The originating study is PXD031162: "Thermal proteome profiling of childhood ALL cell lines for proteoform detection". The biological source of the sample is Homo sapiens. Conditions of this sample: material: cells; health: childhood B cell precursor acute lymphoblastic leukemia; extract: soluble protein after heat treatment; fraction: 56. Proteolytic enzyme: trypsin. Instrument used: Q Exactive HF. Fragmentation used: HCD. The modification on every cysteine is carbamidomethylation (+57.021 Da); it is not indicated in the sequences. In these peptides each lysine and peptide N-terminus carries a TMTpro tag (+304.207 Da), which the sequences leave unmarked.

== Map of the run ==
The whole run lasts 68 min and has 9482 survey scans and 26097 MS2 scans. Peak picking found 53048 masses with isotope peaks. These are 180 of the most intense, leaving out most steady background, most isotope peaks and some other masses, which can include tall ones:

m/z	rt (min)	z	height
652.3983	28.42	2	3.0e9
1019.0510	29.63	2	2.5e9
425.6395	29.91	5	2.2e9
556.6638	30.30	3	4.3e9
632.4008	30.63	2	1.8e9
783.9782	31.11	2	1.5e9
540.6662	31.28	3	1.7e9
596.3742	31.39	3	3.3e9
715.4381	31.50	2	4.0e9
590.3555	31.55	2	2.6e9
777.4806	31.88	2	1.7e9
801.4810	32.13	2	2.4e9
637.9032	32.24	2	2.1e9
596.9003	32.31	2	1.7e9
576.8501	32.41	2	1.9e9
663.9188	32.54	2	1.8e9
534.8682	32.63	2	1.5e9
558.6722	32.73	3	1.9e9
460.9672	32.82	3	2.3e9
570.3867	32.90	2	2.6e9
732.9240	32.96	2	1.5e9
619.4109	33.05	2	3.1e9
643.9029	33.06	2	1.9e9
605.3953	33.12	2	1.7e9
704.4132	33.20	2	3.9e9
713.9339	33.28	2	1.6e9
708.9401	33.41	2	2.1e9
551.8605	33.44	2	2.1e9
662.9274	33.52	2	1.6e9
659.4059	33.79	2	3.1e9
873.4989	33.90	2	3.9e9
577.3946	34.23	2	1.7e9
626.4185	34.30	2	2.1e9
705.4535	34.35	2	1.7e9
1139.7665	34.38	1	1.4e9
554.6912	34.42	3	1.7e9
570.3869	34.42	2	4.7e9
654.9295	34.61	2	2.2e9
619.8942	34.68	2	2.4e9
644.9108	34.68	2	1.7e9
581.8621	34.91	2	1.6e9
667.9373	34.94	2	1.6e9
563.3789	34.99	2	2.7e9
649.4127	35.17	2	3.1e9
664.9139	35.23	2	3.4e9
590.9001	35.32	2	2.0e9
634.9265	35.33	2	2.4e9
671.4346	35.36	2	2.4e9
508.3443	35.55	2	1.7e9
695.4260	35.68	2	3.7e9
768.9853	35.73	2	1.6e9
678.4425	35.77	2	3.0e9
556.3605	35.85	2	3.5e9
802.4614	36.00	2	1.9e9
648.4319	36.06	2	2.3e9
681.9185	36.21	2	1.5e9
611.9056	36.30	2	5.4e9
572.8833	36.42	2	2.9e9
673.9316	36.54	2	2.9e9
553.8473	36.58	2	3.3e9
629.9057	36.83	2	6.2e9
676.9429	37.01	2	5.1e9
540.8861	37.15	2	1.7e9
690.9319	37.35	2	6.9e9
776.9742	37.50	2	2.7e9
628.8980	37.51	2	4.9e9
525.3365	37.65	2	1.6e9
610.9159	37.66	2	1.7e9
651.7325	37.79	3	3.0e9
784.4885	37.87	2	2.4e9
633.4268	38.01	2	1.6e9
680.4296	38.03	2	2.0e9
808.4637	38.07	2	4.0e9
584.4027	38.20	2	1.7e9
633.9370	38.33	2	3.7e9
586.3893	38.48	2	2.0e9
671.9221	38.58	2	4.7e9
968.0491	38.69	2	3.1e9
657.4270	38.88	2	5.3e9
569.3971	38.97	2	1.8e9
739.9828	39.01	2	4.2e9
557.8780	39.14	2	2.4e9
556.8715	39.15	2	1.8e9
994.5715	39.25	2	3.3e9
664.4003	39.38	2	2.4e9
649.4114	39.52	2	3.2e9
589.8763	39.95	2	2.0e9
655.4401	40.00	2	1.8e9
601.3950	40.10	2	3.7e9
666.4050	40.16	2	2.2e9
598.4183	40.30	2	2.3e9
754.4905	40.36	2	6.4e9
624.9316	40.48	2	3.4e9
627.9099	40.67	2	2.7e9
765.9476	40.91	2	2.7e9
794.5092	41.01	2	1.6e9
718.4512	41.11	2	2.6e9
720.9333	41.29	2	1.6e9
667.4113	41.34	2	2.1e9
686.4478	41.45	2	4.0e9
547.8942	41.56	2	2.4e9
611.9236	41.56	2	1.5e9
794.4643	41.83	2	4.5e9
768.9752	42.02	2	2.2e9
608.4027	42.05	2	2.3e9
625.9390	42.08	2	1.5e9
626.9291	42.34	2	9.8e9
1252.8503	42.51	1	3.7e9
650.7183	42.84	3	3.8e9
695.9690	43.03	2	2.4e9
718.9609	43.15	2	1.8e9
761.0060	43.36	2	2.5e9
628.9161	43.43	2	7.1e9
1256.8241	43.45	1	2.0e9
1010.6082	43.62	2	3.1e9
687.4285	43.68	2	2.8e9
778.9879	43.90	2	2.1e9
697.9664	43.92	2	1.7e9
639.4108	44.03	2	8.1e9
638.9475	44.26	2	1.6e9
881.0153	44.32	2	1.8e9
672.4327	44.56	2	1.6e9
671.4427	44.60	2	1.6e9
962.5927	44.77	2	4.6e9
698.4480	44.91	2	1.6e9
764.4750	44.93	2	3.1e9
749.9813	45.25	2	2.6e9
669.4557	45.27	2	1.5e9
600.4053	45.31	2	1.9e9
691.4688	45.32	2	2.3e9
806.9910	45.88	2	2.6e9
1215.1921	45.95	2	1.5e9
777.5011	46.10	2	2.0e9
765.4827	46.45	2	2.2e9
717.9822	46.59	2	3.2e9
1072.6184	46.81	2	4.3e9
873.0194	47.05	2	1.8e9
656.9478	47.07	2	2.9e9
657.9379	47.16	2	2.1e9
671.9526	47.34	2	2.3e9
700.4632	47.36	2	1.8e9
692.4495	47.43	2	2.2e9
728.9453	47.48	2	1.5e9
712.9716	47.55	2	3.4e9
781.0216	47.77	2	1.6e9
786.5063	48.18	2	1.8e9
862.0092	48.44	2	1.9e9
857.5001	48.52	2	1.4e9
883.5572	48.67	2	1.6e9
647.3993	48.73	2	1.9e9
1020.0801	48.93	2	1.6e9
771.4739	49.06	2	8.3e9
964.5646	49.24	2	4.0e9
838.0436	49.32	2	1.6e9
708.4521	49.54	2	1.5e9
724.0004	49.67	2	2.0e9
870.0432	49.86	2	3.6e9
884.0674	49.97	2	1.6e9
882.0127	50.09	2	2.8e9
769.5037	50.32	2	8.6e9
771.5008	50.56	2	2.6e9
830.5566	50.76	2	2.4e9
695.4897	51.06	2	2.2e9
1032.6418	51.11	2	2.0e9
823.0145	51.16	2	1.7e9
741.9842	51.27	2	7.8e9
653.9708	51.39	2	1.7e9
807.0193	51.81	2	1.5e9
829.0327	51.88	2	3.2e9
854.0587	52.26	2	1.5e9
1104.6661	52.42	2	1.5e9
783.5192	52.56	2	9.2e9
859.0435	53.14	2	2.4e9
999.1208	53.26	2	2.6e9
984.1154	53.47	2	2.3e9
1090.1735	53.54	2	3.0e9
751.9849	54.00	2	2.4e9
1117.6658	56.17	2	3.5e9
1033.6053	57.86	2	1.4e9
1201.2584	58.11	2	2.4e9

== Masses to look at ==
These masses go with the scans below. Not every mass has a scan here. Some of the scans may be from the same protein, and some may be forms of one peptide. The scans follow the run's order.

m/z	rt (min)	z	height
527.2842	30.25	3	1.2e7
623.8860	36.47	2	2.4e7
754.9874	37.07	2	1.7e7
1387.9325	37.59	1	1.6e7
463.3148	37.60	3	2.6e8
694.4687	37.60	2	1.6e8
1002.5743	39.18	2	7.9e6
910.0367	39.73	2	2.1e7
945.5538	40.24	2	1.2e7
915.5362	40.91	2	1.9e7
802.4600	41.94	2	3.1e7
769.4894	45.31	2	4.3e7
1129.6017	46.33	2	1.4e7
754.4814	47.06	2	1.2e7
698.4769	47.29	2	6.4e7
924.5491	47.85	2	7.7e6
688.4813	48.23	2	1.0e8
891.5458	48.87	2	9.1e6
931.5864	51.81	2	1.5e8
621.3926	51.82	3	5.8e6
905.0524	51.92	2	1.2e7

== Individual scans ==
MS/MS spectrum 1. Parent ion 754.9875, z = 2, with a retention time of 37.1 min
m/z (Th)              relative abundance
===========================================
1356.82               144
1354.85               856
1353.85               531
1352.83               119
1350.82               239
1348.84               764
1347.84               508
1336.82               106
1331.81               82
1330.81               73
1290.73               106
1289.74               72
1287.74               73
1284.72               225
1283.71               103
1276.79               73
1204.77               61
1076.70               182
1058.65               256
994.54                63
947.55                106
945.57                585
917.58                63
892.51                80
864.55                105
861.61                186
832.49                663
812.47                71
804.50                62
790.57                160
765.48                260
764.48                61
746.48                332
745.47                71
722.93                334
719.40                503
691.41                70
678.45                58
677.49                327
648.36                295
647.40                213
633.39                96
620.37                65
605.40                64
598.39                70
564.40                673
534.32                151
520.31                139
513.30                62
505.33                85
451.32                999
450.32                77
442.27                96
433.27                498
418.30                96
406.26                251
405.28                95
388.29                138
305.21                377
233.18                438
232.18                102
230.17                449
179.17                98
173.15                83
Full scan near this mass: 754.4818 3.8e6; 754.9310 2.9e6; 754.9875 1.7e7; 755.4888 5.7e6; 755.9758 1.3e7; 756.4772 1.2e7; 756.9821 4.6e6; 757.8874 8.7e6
Top candidate: QSQALILK (prob. 99%)
Peaks accounted for:
mz,ion
451.32,y(1)
564.40,y(2)
832.49,b(5)
945.57,b(6)
719.40,b(4)
433.27,b(1)
305.21,intact tag
746.48,p-NH3++
677.49,y(3)
648.36,b(3)
1058.65,b(7)
861.61,y(5)
1076.70,y(7)
790.57,y(4)
520.31,b(2)
405.28,a(1)
691.41,a(4)
620.37,a(3)
917.58,a(6)
804.50,a(5)

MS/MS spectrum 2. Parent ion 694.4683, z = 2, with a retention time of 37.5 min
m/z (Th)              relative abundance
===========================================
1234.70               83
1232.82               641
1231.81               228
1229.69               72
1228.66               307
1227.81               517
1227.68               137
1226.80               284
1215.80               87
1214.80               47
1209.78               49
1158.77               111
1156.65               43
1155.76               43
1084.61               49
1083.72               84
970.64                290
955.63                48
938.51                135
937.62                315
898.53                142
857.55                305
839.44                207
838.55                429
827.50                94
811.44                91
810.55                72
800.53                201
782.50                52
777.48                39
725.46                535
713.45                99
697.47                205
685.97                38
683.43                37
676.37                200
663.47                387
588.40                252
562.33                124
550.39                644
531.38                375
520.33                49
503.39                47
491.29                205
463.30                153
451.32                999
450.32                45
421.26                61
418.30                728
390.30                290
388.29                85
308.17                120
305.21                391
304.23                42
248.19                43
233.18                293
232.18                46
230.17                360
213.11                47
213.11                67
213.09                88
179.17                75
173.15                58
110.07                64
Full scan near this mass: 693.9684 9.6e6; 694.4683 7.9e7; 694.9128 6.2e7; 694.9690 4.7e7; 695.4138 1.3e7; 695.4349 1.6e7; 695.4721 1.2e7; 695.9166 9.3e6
Top candidate: LLGHLVK (prob. 99%)
Peaks accounted for:
mz,ion
451.32,y(1)
418.30,b(1)
550.39,y(2)
725.46,b(4)
838.55,b(5)
305.21,intact tag
663.47,y(3)
531.38,b(2)
937.62,b(6)
857.55,y(5)
970.64,y(6)
390.30,a(1)
588.40,b(3)
697.47,a(4)
800.53,y(4)
308.17,LGH internal
810.55,a(5)
110.07,imm H
421.26,LGHL internal
503.39,a(2)

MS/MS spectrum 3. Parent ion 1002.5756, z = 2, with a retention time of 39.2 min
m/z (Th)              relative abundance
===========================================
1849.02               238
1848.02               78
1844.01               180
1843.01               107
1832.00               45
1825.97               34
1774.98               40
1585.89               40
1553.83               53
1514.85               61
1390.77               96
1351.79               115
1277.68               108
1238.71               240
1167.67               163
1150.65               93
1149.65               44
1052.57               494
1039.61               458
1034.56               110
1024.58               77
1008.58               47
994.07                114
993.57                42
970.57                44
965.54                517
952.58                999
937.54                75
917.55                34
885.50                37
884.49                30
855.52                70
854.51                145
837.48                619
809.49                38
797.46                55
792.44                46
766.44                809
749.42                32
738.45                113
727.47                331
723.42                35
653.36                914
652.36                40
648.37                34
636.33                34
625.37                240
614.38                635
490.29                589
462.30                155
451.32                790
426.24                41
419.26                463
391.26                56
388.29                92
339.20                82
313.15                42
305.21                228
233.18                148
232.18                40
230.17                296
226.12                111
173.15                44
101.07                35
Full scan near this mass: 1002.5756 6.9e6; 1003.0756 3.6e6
Top candidate: NAYLAQSPQLYK (prob. 99%)
Peaks accounted for:
mz,ion
952.58,y(5)
653.36,b(3)
766.44,b(4)
451.32,y(1)
614.38,y(2)
837.48,b(5)
490.29,b(2)
965.54,b(6)
1052.57,b(7)
419.26,b(1)
1039.61,y(6)
727.47,y(3)
1238.71,y(8)
625.37,a(3)
305.21,intact tag
1167.67,y(7)
462.30,a(2)
1351.79,y(9)
994.07,p-NH3++
738.45,a(4)
226.12,PQ internal
1034.56,b(7)-H2O
1277.68,b(9)
1390.77,b(10)
1150.65,y(7)-NH3
339.20,PQL internal
1024.58,a(7)
937.54,a(6)
855.52,y(4)
1514.85,y(10)
391.26,a(1)
1553.83,b(11)
993.57,p-H2O++
313.15,QSP internal
426.24,SPQL internal
1585.89,y(11)
809.49,a(5)
101.07,imm Q
636.33,b(3)-NH3
749.42,b(4)-NH3

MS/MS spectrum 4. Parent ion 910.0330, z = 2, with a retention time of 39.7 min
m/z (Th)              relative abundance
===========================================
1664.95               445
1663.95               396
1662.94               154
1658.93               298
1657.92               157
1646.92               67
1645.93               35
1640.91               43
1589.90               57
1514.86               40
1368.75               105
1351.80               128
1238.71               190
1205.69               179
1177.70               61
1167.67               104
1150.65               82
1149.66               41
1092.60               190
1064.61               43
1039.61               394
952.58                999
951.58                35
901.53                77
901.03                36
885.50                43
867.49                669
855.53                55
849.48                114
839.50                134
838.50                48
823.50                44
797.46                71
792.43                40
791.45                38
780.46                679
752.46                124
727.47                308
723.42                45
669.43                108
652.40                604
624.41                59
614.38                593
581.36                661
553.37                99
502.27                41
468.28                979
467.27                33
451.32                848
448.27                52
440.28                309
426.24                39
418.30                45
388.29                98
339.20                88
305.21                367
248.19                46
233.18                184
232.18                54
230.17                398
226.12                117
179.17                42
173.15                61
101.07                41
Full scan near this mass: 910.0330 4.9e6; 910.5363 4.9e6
Relative to scan 3, this peptide measures about 185.09 Da lighter. Recurring here: scan 3's y(2), y(3), y(4), y(5), y(6), y(7), y(8) and y(9). Shifted by that mass: that scan's b(3) to 468.28 (b(1) here), b(4) to 581.36 (b(2) here), b(5) to 652.40 (b(3) here), b(6) to 780.46 (b(4) here), b(7) to 867.49 (b(5) here).
Top candidate: YLAQSPQLYK (prob. 99%)
Peaks accounted for:
mz,ion
952.58,y(5)
468.28,b(1)
451.32,y(1)
780.46,b(4)
867.49,b(5)
581.36,b(2)
652.40,b(3)
614.38,y(2)
1039.61,y(6)
305.21,intact tag
440.28,a(1)
727.47,y(3)
1238.71,y(8)
1092.60,b(7)
1205.69,b(8)
839.50,a(5)
1351.80,y(9)
752.46,a(4)
226.12,PQ internal
849.48,b(5)-H2O
1368.75,b(9)
1167.67,y(7)
553.37,a(2)
339.20,PQL internal
1150.65,y(7)-NH3
901.53,p-NH3++
1177.70,a(8)
624.41,a(3)
855.53,y(4)
838.50,y(4)-NH3
1064.61,a(7)
502.27,PQLY internal
101.07,imm Q
1149.66,y(7)-H2O
426.24,SPQL internal
901.03,p-H2O++

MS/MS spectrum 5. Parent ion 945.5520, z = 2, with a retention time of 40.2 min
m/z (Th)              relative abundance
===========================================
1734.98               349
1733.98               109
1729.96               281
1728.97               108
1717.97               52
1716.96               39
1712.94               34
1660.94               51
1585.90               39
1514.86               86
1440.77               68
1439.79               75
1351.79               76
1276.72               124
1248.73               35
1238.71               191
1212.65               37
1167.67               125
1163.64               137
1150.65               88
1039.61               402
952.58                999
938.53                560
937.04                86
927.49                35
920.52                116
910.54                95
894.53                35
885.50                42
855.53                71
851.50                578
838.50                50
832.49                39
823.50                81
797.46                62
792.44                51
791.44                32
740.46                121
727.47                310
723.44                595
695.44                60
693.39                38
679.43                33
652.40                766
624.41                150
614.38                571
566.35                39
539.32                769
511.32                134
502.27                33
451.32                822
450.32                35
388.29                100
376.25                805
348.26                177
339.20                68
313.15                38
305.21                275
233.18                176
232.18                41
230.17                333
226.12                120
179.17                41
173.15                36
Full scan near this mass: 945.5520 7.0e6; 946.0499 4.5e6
Compared with scan 4, the neutral mass is about 71.04 Da heavier. Recurring here: scan 4's y(2), y(3), y(4), y(5), y(6), y(7), y(8) and y(9). Moved by the same mass: that scan's b(1) to 539.32 (b(2) here), b(2) to 652.40 (b(3) here), b(3) to 723.44 (b(4) here), b(4) to 851.50 (b(5) here), b(5) to 938.53 (b(6) here).
Top candidate: AYLAQSPQLYK (prob. 99%)
Peaks accounted for:
mz,ion
952.58,y(5)
451.32,y(1)
376.25,b(1)
539.32,b(2)
652.40,b(3)
723.44,b(4)
851.50,b(5)
614.38,y(2)
938.53,b(6)
1039.61,y(6)
727.47,y(3)
305.21,intact tag
1238.71,y(8)
348.26,a(1)
624.41,a(3)
1163.64,b(8)
511.32,a(2)
1167.67,y(7)
1276.72,b(9)
226.12,PQ internal
920.52,b(6)-H2O
910.54,a(6)
1150.65,y(7)-NH3
937.04,p-NH3++
1514.86,y(10)
823.50,a(5)
1351.79,y(9)
1439.79,b(10)
855.53,y(4)
339.20,PQL internal
695.44,a(4)
838.50,y(4)-NH3
313.15,QSP internal
1248.73,a(9)
502.27,PQLY internal

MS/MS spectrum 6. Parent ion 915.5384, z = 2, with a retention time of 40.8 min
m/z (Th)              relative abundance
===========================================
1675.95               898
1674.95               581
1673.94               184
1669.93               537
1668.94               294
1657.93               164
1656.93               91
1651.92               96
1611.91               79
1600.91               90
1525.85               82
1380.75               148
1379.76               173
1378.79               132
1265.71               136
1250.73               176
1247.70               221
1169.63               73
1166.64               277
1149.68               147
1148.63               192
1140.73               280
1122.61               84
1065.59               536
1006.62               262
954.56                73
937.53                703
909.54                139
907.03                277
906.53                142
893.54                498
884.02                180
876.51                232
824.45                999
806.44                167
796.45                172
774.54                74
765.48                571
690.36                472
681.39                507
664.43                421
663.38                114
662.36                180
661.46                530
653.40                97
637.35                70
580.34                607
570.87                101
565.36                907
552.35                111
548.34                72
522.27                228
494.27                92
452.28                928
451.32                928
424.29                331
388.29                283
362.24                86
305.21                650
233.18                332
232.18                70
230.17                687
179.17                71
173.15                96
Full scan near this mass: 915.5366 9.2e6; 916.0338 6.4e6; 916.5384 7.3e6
Top candidate: FQTE(+14.02)IQTVNK (prob. 90%)
Peaks accounted for:
mz,ion
824.45,b(4)
451.32,y(1)
452.28,b(1)
565.36,y(2)
937.53,b(5)
305.21,intact tag
580.34,b(2)
765.48,y(4)
1065.59,b(6)
681.39,b(3)
893.54,y(5)
664.43,y(3)
424.29,a(1)
1166.64,b(7)
907.03,p-NH3++
1006.62,y(6)
876.51,y(5)-NH3
1247.70,b(8)-H2O
1148.63,b(7)-H2O
1250.73,y(8)
1379.76,b(9)
796.45,a(4)
806.44,b(4)-H2O
1149.68,y(7)
906.53,p-H2O++
909.54,a(5)
1265.71,b(8)
1378.79,y(9)
663.38,b(3)-H2O
552.35,a(2)
653.40,a(3)
548.34,y(2)-NH3

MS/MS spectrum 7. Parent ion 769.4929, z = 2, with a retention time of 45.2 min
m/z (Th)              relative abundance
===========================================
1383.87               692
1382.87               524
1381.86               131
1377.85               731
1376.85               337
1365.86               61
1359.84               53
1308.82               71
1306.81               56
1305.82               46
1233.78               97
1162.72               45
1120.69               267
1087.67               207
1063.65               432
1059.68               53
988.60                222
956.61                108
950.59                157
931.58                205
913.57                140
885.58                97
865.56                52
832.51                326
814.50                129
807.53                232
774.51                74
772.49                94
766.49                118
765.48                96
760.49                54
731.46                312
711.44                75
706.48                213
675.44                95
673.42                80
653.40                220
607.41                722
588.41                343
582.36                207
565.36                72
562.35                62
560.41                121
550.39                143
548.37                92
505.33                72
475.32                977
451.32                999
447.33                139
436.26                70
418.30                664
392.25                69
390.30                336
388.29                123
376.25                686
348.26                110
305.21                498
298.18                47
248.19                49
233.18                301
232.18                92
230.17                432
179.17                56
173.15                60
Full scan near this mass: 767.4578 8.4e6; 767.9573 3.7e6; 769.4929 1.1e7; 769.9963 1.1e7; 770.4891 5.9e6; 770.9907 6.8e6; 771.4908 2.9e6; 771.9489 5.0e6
Top candidate: IGLE(+14.02)TVGVK (prob. 90%)
Peaks accounted for:
mz,ion
451.32,y(1)
475.32,b(2)
607.41,y(3)
418.30,b(1)
305.21,intact tag
588.41,b(3)
390.30,a(1)
832.51,b(5)
731.46,b(4)
1120.69,y(8)
807.53,y(5)
988.60,b(7)
706.48,y(4)
1087.67,b(8)
931.58,b(6)
950.59,y(6)
550.39,y(2)
913.57,b(6)-H2O
447.33,a(2)
814.50,b(5)-H2O
560.41,a(3)
760.49,p-H2O++
1059.68,a(8)

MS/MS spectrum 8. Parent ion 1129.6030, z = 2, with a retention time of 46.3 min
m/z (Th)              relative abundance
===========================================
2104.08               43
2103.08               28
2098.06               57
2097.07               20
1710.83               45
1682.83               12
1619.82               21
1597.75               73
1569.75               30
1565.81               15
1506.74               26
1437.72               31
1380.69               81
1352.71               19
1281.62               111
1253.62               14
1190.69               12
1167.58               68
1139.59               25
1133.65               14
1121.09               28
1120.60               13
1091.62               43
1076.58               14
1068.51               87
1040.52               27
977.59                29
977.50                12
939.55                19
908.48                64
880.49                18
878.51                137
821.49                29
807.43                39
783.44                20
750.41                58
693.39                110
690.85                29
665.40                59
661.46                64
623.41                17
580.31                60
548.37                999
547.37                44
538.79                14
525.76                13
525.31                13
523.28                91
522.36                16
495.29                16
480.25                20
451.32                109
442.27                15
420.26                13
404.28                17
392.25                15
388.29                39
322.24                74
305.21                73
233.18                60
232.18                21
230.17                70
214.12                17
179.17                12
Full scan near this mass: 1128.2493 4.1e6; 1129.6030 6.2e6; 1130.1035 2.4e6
Top candidate: W(+31.99)GLGGTCVNVGCIPK (prob. 90%)
Peaks accounted for:
mz,ion
548.37,y(2)
878.51,y(5)
1281.62,b(9)
693.39,b(3)
451.32,y(1)
523.28,b(1)
1068.51,b(7)
1380.69,b(10)
1597.75,b(12)
305.21,intact tag
1167.58,b(8)
661.46,y(3)
908.48,b(6)
580.31,b(2)
665.40,a(3)
750.41,b(4)
1710.83,b(13)
1091.62,y(7)
807.43,b(5)
1437.72,b(11)
1569.75,a(12)
821.49,y(4)
1121.09,p-NH3++
1040.52,a(7)
1139.59,a(8)
1352.71,a(10)
880.49,a(6)
214.12,VN internal
495.29,a(1)
1565.81,y(12)
1253.62,a(9)
1120.60,p-H2O++
1682.83,a(13)
1190.69,y(8)

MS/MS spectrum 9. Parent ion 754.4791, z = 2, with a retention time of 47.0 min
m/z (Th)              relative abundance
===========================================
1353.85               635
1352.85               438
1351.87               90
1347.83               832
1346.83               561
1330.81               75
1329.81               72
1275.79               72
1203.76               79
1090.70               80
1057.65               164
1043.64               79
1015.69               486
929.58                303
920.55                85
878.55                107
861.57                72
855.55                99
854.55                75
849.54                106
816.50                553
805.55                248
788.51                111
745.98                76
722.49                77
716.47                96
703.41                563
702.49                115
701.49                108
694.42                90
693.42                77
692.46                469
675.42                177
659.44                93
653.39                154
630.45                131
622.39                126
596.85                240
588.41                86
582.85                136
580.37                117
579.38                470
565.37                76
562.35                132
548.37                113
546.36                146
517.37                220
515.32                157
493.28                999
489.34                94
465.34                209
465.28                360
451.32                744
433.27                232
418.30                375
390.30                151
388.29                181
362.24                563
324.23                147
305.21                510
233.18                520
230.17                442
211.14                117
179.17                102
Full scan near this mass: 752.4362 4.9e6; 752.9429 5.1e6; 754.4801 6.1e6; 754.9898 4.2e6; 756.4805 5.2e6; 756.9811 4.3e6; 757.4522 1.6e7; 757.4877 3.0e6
Top candidate: GMPLLLQK (prob. 99%)
Peaks accounted for:
mz,ion
493.28,b(2)
451.32,y(1)
703.41,b(4)
362.24,b(1)
816.50,b(5)
305.21,intact tag
1015.69,y(6)
579.38,y(2)
692.46,y(3)
465.28,a(2)
929.58,b(6)
805.55,y(4)
675.42,a(4)
1057.65,b(7)
324.23,PLL internal
562.35,y(2)-NH3
211.14,PL internal
788.51,a(5)
565.37,PLLLQ internal

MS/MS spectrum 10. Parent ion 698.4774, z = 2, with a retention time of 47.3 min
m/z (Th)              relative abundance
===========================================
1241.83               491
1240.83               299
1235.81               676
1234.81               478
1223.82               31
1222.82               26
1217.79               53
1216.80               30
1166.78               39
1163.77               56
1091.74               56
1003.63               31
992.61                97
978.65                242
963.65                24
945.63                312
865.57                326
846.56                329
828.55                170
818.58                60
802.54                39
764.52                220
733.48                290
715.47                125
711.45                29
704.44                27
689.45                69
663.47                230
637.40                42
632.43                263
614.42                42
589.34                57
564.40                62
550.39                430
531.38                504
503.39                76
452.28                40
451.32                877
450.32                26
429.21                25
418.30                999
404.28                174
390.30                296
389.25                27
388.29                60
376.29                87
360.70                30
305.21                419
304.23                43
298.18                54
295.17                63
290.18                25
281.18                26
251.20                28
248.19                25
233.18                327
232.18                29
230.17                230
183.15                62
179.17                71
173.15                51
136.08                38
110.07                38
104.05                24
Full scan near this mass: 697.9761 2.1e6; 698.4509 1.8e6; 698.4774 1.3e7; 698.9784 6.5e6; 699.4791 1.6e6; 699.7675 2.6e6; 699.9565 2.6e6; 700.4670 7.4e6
Top candidate: LITTLVK (prob. 90%) or LLTTLVK (prob. 10%)
I/L variants: identical fragment masses.
Peaks accounted for (top candidate):
mz,ion
418.30,b(1)
451.32,y(1)
531.38,b(2)
550.39,y(2)
305.21,intact tag
846.56,b(5)
865.57,y(5)
945.63,b(6)
390.30,a(1)
733.48,b(4)
632.43,b(3)
978.65,y(6)
663.47,y(3)
764.52,y(4)
828.55,b(5)-H2O
715.47,b(4)-H2O
503.39,a(2)
614.42,b(3)-H2O

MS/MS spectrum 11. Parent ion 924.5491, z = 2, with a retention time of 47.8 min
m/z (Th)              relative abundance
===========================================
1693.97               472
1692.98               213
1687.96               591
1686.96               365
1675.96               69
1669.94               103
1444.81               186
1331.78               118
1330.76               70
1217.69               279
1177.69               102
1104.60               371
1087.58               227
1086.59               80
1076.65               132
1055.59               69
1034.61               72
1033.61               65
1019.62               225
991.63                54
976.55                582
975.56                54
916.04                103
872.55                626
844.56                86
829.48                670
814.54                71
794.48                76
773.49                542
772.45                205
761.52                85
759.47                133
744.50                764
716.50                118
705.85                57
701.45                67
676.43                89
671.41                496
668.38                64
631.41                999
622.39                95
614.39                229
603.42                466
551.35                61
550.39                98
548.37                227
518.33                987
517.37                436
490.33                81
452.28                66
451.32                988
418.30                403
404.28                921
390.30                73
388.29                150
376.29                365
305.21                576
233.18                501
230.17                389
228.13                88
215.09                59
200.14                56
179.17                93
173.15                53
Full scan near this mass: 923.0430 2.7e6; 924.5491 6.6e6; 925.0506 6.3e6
Top candidate: VNIIQFGTGYK (prob. 99%)
Peaks accounted for:
mz,ion
631.41,b(3)
451.32,y(1)
518.33,b(2)
404.28,b(1)
744.50,b(4)
829.48,y(5)
872.55,b(5)
976.55,y(6)
305.21,intact tag
671.41,y(3)
603.42,a(3)
1104.60,y(7)
376.29,a(1)
1217.69,y(8)
614.39,y(2)
1087.58,y(7)-NH3
1019.62,b(6)
772.45,y(4)
1444.81,y(10)
1076.65,b(7)
716.50,a(4)
916.04,p-NH3++
1177.69,b(8)
228.13,NI internal
844.56,a(5)
490.33,a(2)
1086.59,y(7)-H2O
1330.76,y(9)
200.14,NI-CO internal
991.63,a(6)

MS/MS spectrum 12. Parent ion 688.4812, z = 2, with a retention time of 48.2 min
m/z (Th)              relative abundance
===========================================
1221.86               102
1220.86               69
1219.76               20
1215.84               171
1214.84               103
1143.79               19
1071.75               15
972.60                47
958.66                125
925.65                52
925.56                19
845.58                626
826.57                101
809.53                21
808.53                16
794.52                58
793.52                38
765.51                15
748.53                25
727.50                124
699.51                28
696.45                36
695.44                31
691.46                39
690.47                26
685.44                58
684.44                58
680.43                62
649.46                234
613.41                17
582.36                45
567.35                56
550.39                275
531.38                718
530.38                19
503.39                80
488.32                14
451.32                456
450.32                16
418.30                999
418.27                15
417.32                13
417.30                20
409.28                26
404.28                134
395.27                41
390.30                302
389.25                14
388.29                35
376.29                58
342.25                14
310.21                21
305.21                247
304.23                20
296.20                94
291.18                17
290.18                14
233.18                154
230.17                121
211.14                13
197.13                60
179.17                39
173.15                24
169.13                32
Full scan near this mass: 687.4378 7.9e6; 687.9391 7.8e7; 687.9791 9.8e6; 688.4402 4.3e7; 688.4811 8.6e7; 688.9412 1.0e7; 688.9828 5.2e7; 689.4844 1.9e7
Top candidate: IIPVVVK (prob. 99%)
Peaks accounted for:
mz,ion
418.30,b(1)
531.38,b(2)
845.58,y(5)
451.32,y(1)
390.30,a(1)
550.39,y(2)
305.21,intact tag
649.46,y(3)
958.66,y(6)
727.50,b(4)
826.57,b(5)
296.20,PVV internal
503.39,a(2)
197.13,PV internal
925.65,b(6)
395.27,PVVV internal
169.13,PV-CO internal
699.51,a(4)
409.28,IPVV internal
748.53,y(4)
310.21,IPV internal
211.14,IP internal

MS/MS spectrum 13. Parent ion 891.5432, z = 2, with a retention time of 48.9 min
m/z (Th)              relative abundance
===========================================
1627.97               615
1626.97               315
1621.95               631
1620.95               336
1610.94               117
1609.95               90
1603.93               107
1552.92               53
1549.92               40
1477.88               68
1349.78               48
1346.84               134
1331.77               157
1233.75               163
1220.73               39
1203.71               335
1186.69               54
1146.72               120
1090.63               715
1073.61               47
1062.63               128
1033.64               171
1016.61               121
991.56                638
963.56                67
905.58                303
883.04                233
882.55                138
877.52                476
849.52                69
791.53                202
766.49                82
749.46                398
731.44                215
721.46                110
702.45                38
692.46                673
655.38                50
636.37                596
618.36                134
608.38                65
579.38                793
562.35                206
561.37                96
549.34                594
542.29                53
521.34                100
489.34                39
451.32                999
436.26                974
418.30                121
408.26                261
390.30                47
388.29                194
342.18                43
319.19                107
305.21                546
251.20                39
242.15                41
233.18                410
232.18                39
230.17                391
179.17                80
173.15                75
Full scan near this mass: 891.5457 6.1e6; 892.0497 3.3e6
Top candidate: no confident match

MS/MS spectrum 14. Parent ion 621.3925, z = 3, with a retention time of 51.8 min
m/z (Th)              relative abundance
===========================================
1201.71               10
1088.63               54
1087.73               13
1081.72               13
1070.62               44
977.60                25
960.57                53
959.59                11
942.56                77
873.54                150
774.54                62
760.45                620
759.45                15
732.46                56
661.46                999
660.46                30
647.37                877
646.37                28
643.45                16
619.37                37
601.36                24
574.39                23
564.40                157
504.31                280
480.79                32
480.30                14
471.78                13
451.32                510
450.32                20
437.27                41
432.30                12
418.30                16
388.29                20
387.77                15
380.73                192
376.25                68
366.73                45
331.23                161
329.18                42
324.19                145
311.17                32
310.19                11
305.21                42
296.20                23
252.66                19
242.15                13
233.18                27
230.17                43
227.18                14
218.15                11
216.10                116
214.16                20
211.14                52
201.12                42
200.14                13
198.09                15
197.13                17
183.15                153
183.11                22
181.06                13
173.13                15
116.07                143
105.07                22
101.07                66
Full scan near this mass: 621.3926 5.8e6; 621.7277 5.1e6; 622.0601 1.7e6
Top candidate: AQE(+14.02)ILSQLPIK (prob. 90%)
Peaks accounted for:
mz,ion
661.46,y(3)
647.37,b(3)
760.45,b(4)
451.32,y(1)
504.31,b(2)
331.23,y(3)++
564.40,y(2)
183.15,LP-CO internal
873.54,b(5)
216.10,SQ internal
942.56,b(6)-H2O
376.25,b(1)
101.07,imm Q
774.54,y(4)
732.46,a(4)
1088.63,b(7)
960.57,b(6)
211.14,LP internal
1070.62,b(7)-H2O
305.21,intact tag
329.18,LSQ internal
201.12,LS internal
619.37,a(3)
311.17,LSQ-H2O internal
183.11,LS-H2O internal
214.16,QL-CO internal
643.45,y(3)-H2O
387.77,y(4)++
198.09,SQ-H2O internal
173.13,LS-CO internal
227.18,IL internal
242.15,QL internal
1201.71,b(8)

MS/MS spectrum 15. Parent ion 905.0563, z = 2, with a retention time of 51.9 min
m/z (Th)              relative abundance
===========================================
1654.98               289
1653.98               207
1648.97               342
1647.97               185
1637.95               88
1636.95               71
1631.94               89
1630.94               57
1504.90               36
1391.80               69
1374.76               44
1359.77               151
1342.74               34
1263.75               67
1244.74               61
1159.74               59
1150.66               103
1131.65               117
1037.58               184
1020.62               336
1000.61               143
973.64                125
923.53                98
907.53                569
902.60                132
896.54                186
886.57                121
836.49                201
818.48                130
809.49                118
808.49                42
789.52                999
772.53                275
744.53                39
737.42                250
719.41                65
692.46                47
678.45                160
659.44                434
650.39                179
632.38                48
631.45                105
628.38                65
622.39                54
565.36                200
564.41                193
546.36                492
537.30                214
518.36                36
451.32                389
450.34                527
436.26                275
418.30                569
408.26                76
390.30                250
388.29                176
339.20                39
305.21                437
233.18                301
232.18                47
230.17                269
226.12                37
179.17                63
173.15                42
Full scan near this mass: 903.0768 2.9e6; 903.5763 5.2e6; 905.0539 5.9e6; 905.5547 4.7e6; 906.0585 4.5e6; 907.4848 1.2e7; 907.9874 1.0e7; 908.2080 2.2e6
Top candidate: MTISVALPQLK (prob. 90%)
Peaks accounted for:
mz,ion
789.52,y(4)
907.53,b(6)
305.21,intact tag
451.32,y(1)
1020.62,b(7)
436.26,b(1)
737.42,b(4)
537.30,b(2)
836.49,b(5)
564.41,y(2)
650.39,b(3)
902.60,y(5)
818.48,b(5)-H2O
973.64,y(6)
408.26,a(1)
719.41,b(4)-H2O
1159.74,y(8)
622.39,a(3)
632.38,b(3)-H2O
692.46,y(3)
808.49,a(5)
339.20,LPQ internal

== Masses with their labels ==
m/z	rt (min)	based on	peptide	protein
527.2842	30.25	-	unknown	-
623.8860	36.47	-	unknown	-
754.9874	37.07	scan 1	QSQALILK	NUP188
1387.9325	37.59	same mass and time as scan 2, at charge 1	LLGHLVK	DARS1
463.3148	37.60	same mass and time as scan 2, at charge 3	LLGHLVK	DARS1
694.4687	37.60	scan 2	LLGHLVK	DARS1
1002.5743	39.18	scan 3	NAYLAQSPQLYK	DARS1
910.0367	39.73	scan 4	YLAQSPQLYK	DARS1
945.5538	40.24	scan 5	AYLAQSPQLYK	DARS1
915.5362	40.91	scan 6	FQTE(+14.02)IQTVNK	DARS1
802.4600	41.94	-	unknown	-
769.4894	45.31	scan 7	IGLE(+14.02)TVGVK	TXNRD1
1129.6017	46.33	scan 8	W(+31.99)GLGGTCVNVGCIPK	TXNRD1 (or a close relative)
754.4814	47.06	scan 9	GMPLLLQK	RIF1
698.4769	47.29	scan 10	LITTLVK	NUP188 (or a close relative)
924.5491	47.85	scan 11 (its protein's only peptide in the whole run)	VNIIQFGTGYK	PARP4 (rests on one peptide)
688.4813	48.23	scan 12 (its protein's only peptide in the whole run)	IIPVVVK	SCYL1 (rests on one peptide)
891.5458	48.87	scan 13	unknown	-
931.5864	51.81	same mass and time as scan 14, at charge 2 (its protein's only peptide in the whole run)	AQE(+14.02)ILSQLPIK	GLRX (rests on one peptide)
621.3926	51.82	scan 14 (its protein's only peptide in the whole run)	AQE(+14.02)ILSQLPIK	GLRX (rests on one peptide)
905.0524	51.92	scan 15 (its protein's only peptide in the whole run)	MTISVALPQLK	AKAP17A (rests on one peptide)

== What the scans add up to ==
- Scans 1 and 10: 2 peptides of Nucleoporin NUP188 (NUP188, Q5SRE5). These scans cover residues 117-124 and 686-692 of its 1749 residues. 1 of the peptides could also come from a close relative.
- Scans 2, 3, 4, 5 and 6: 5 peptides of Aspartate--tRNA ligase, cytoplasmic (DARS1, P14868). These scans cover residues 243-254, 321-330 and 375-381 of its 501 residues.
- Scans 7 and 8: 2 peptides of Thioredoxin reductase 1, cytoplasmic (TXNRD1, Q16881). These scans cover residues 203-217 and 450-458 of its 649 residues. 1 of the peptides could also come from a close relative.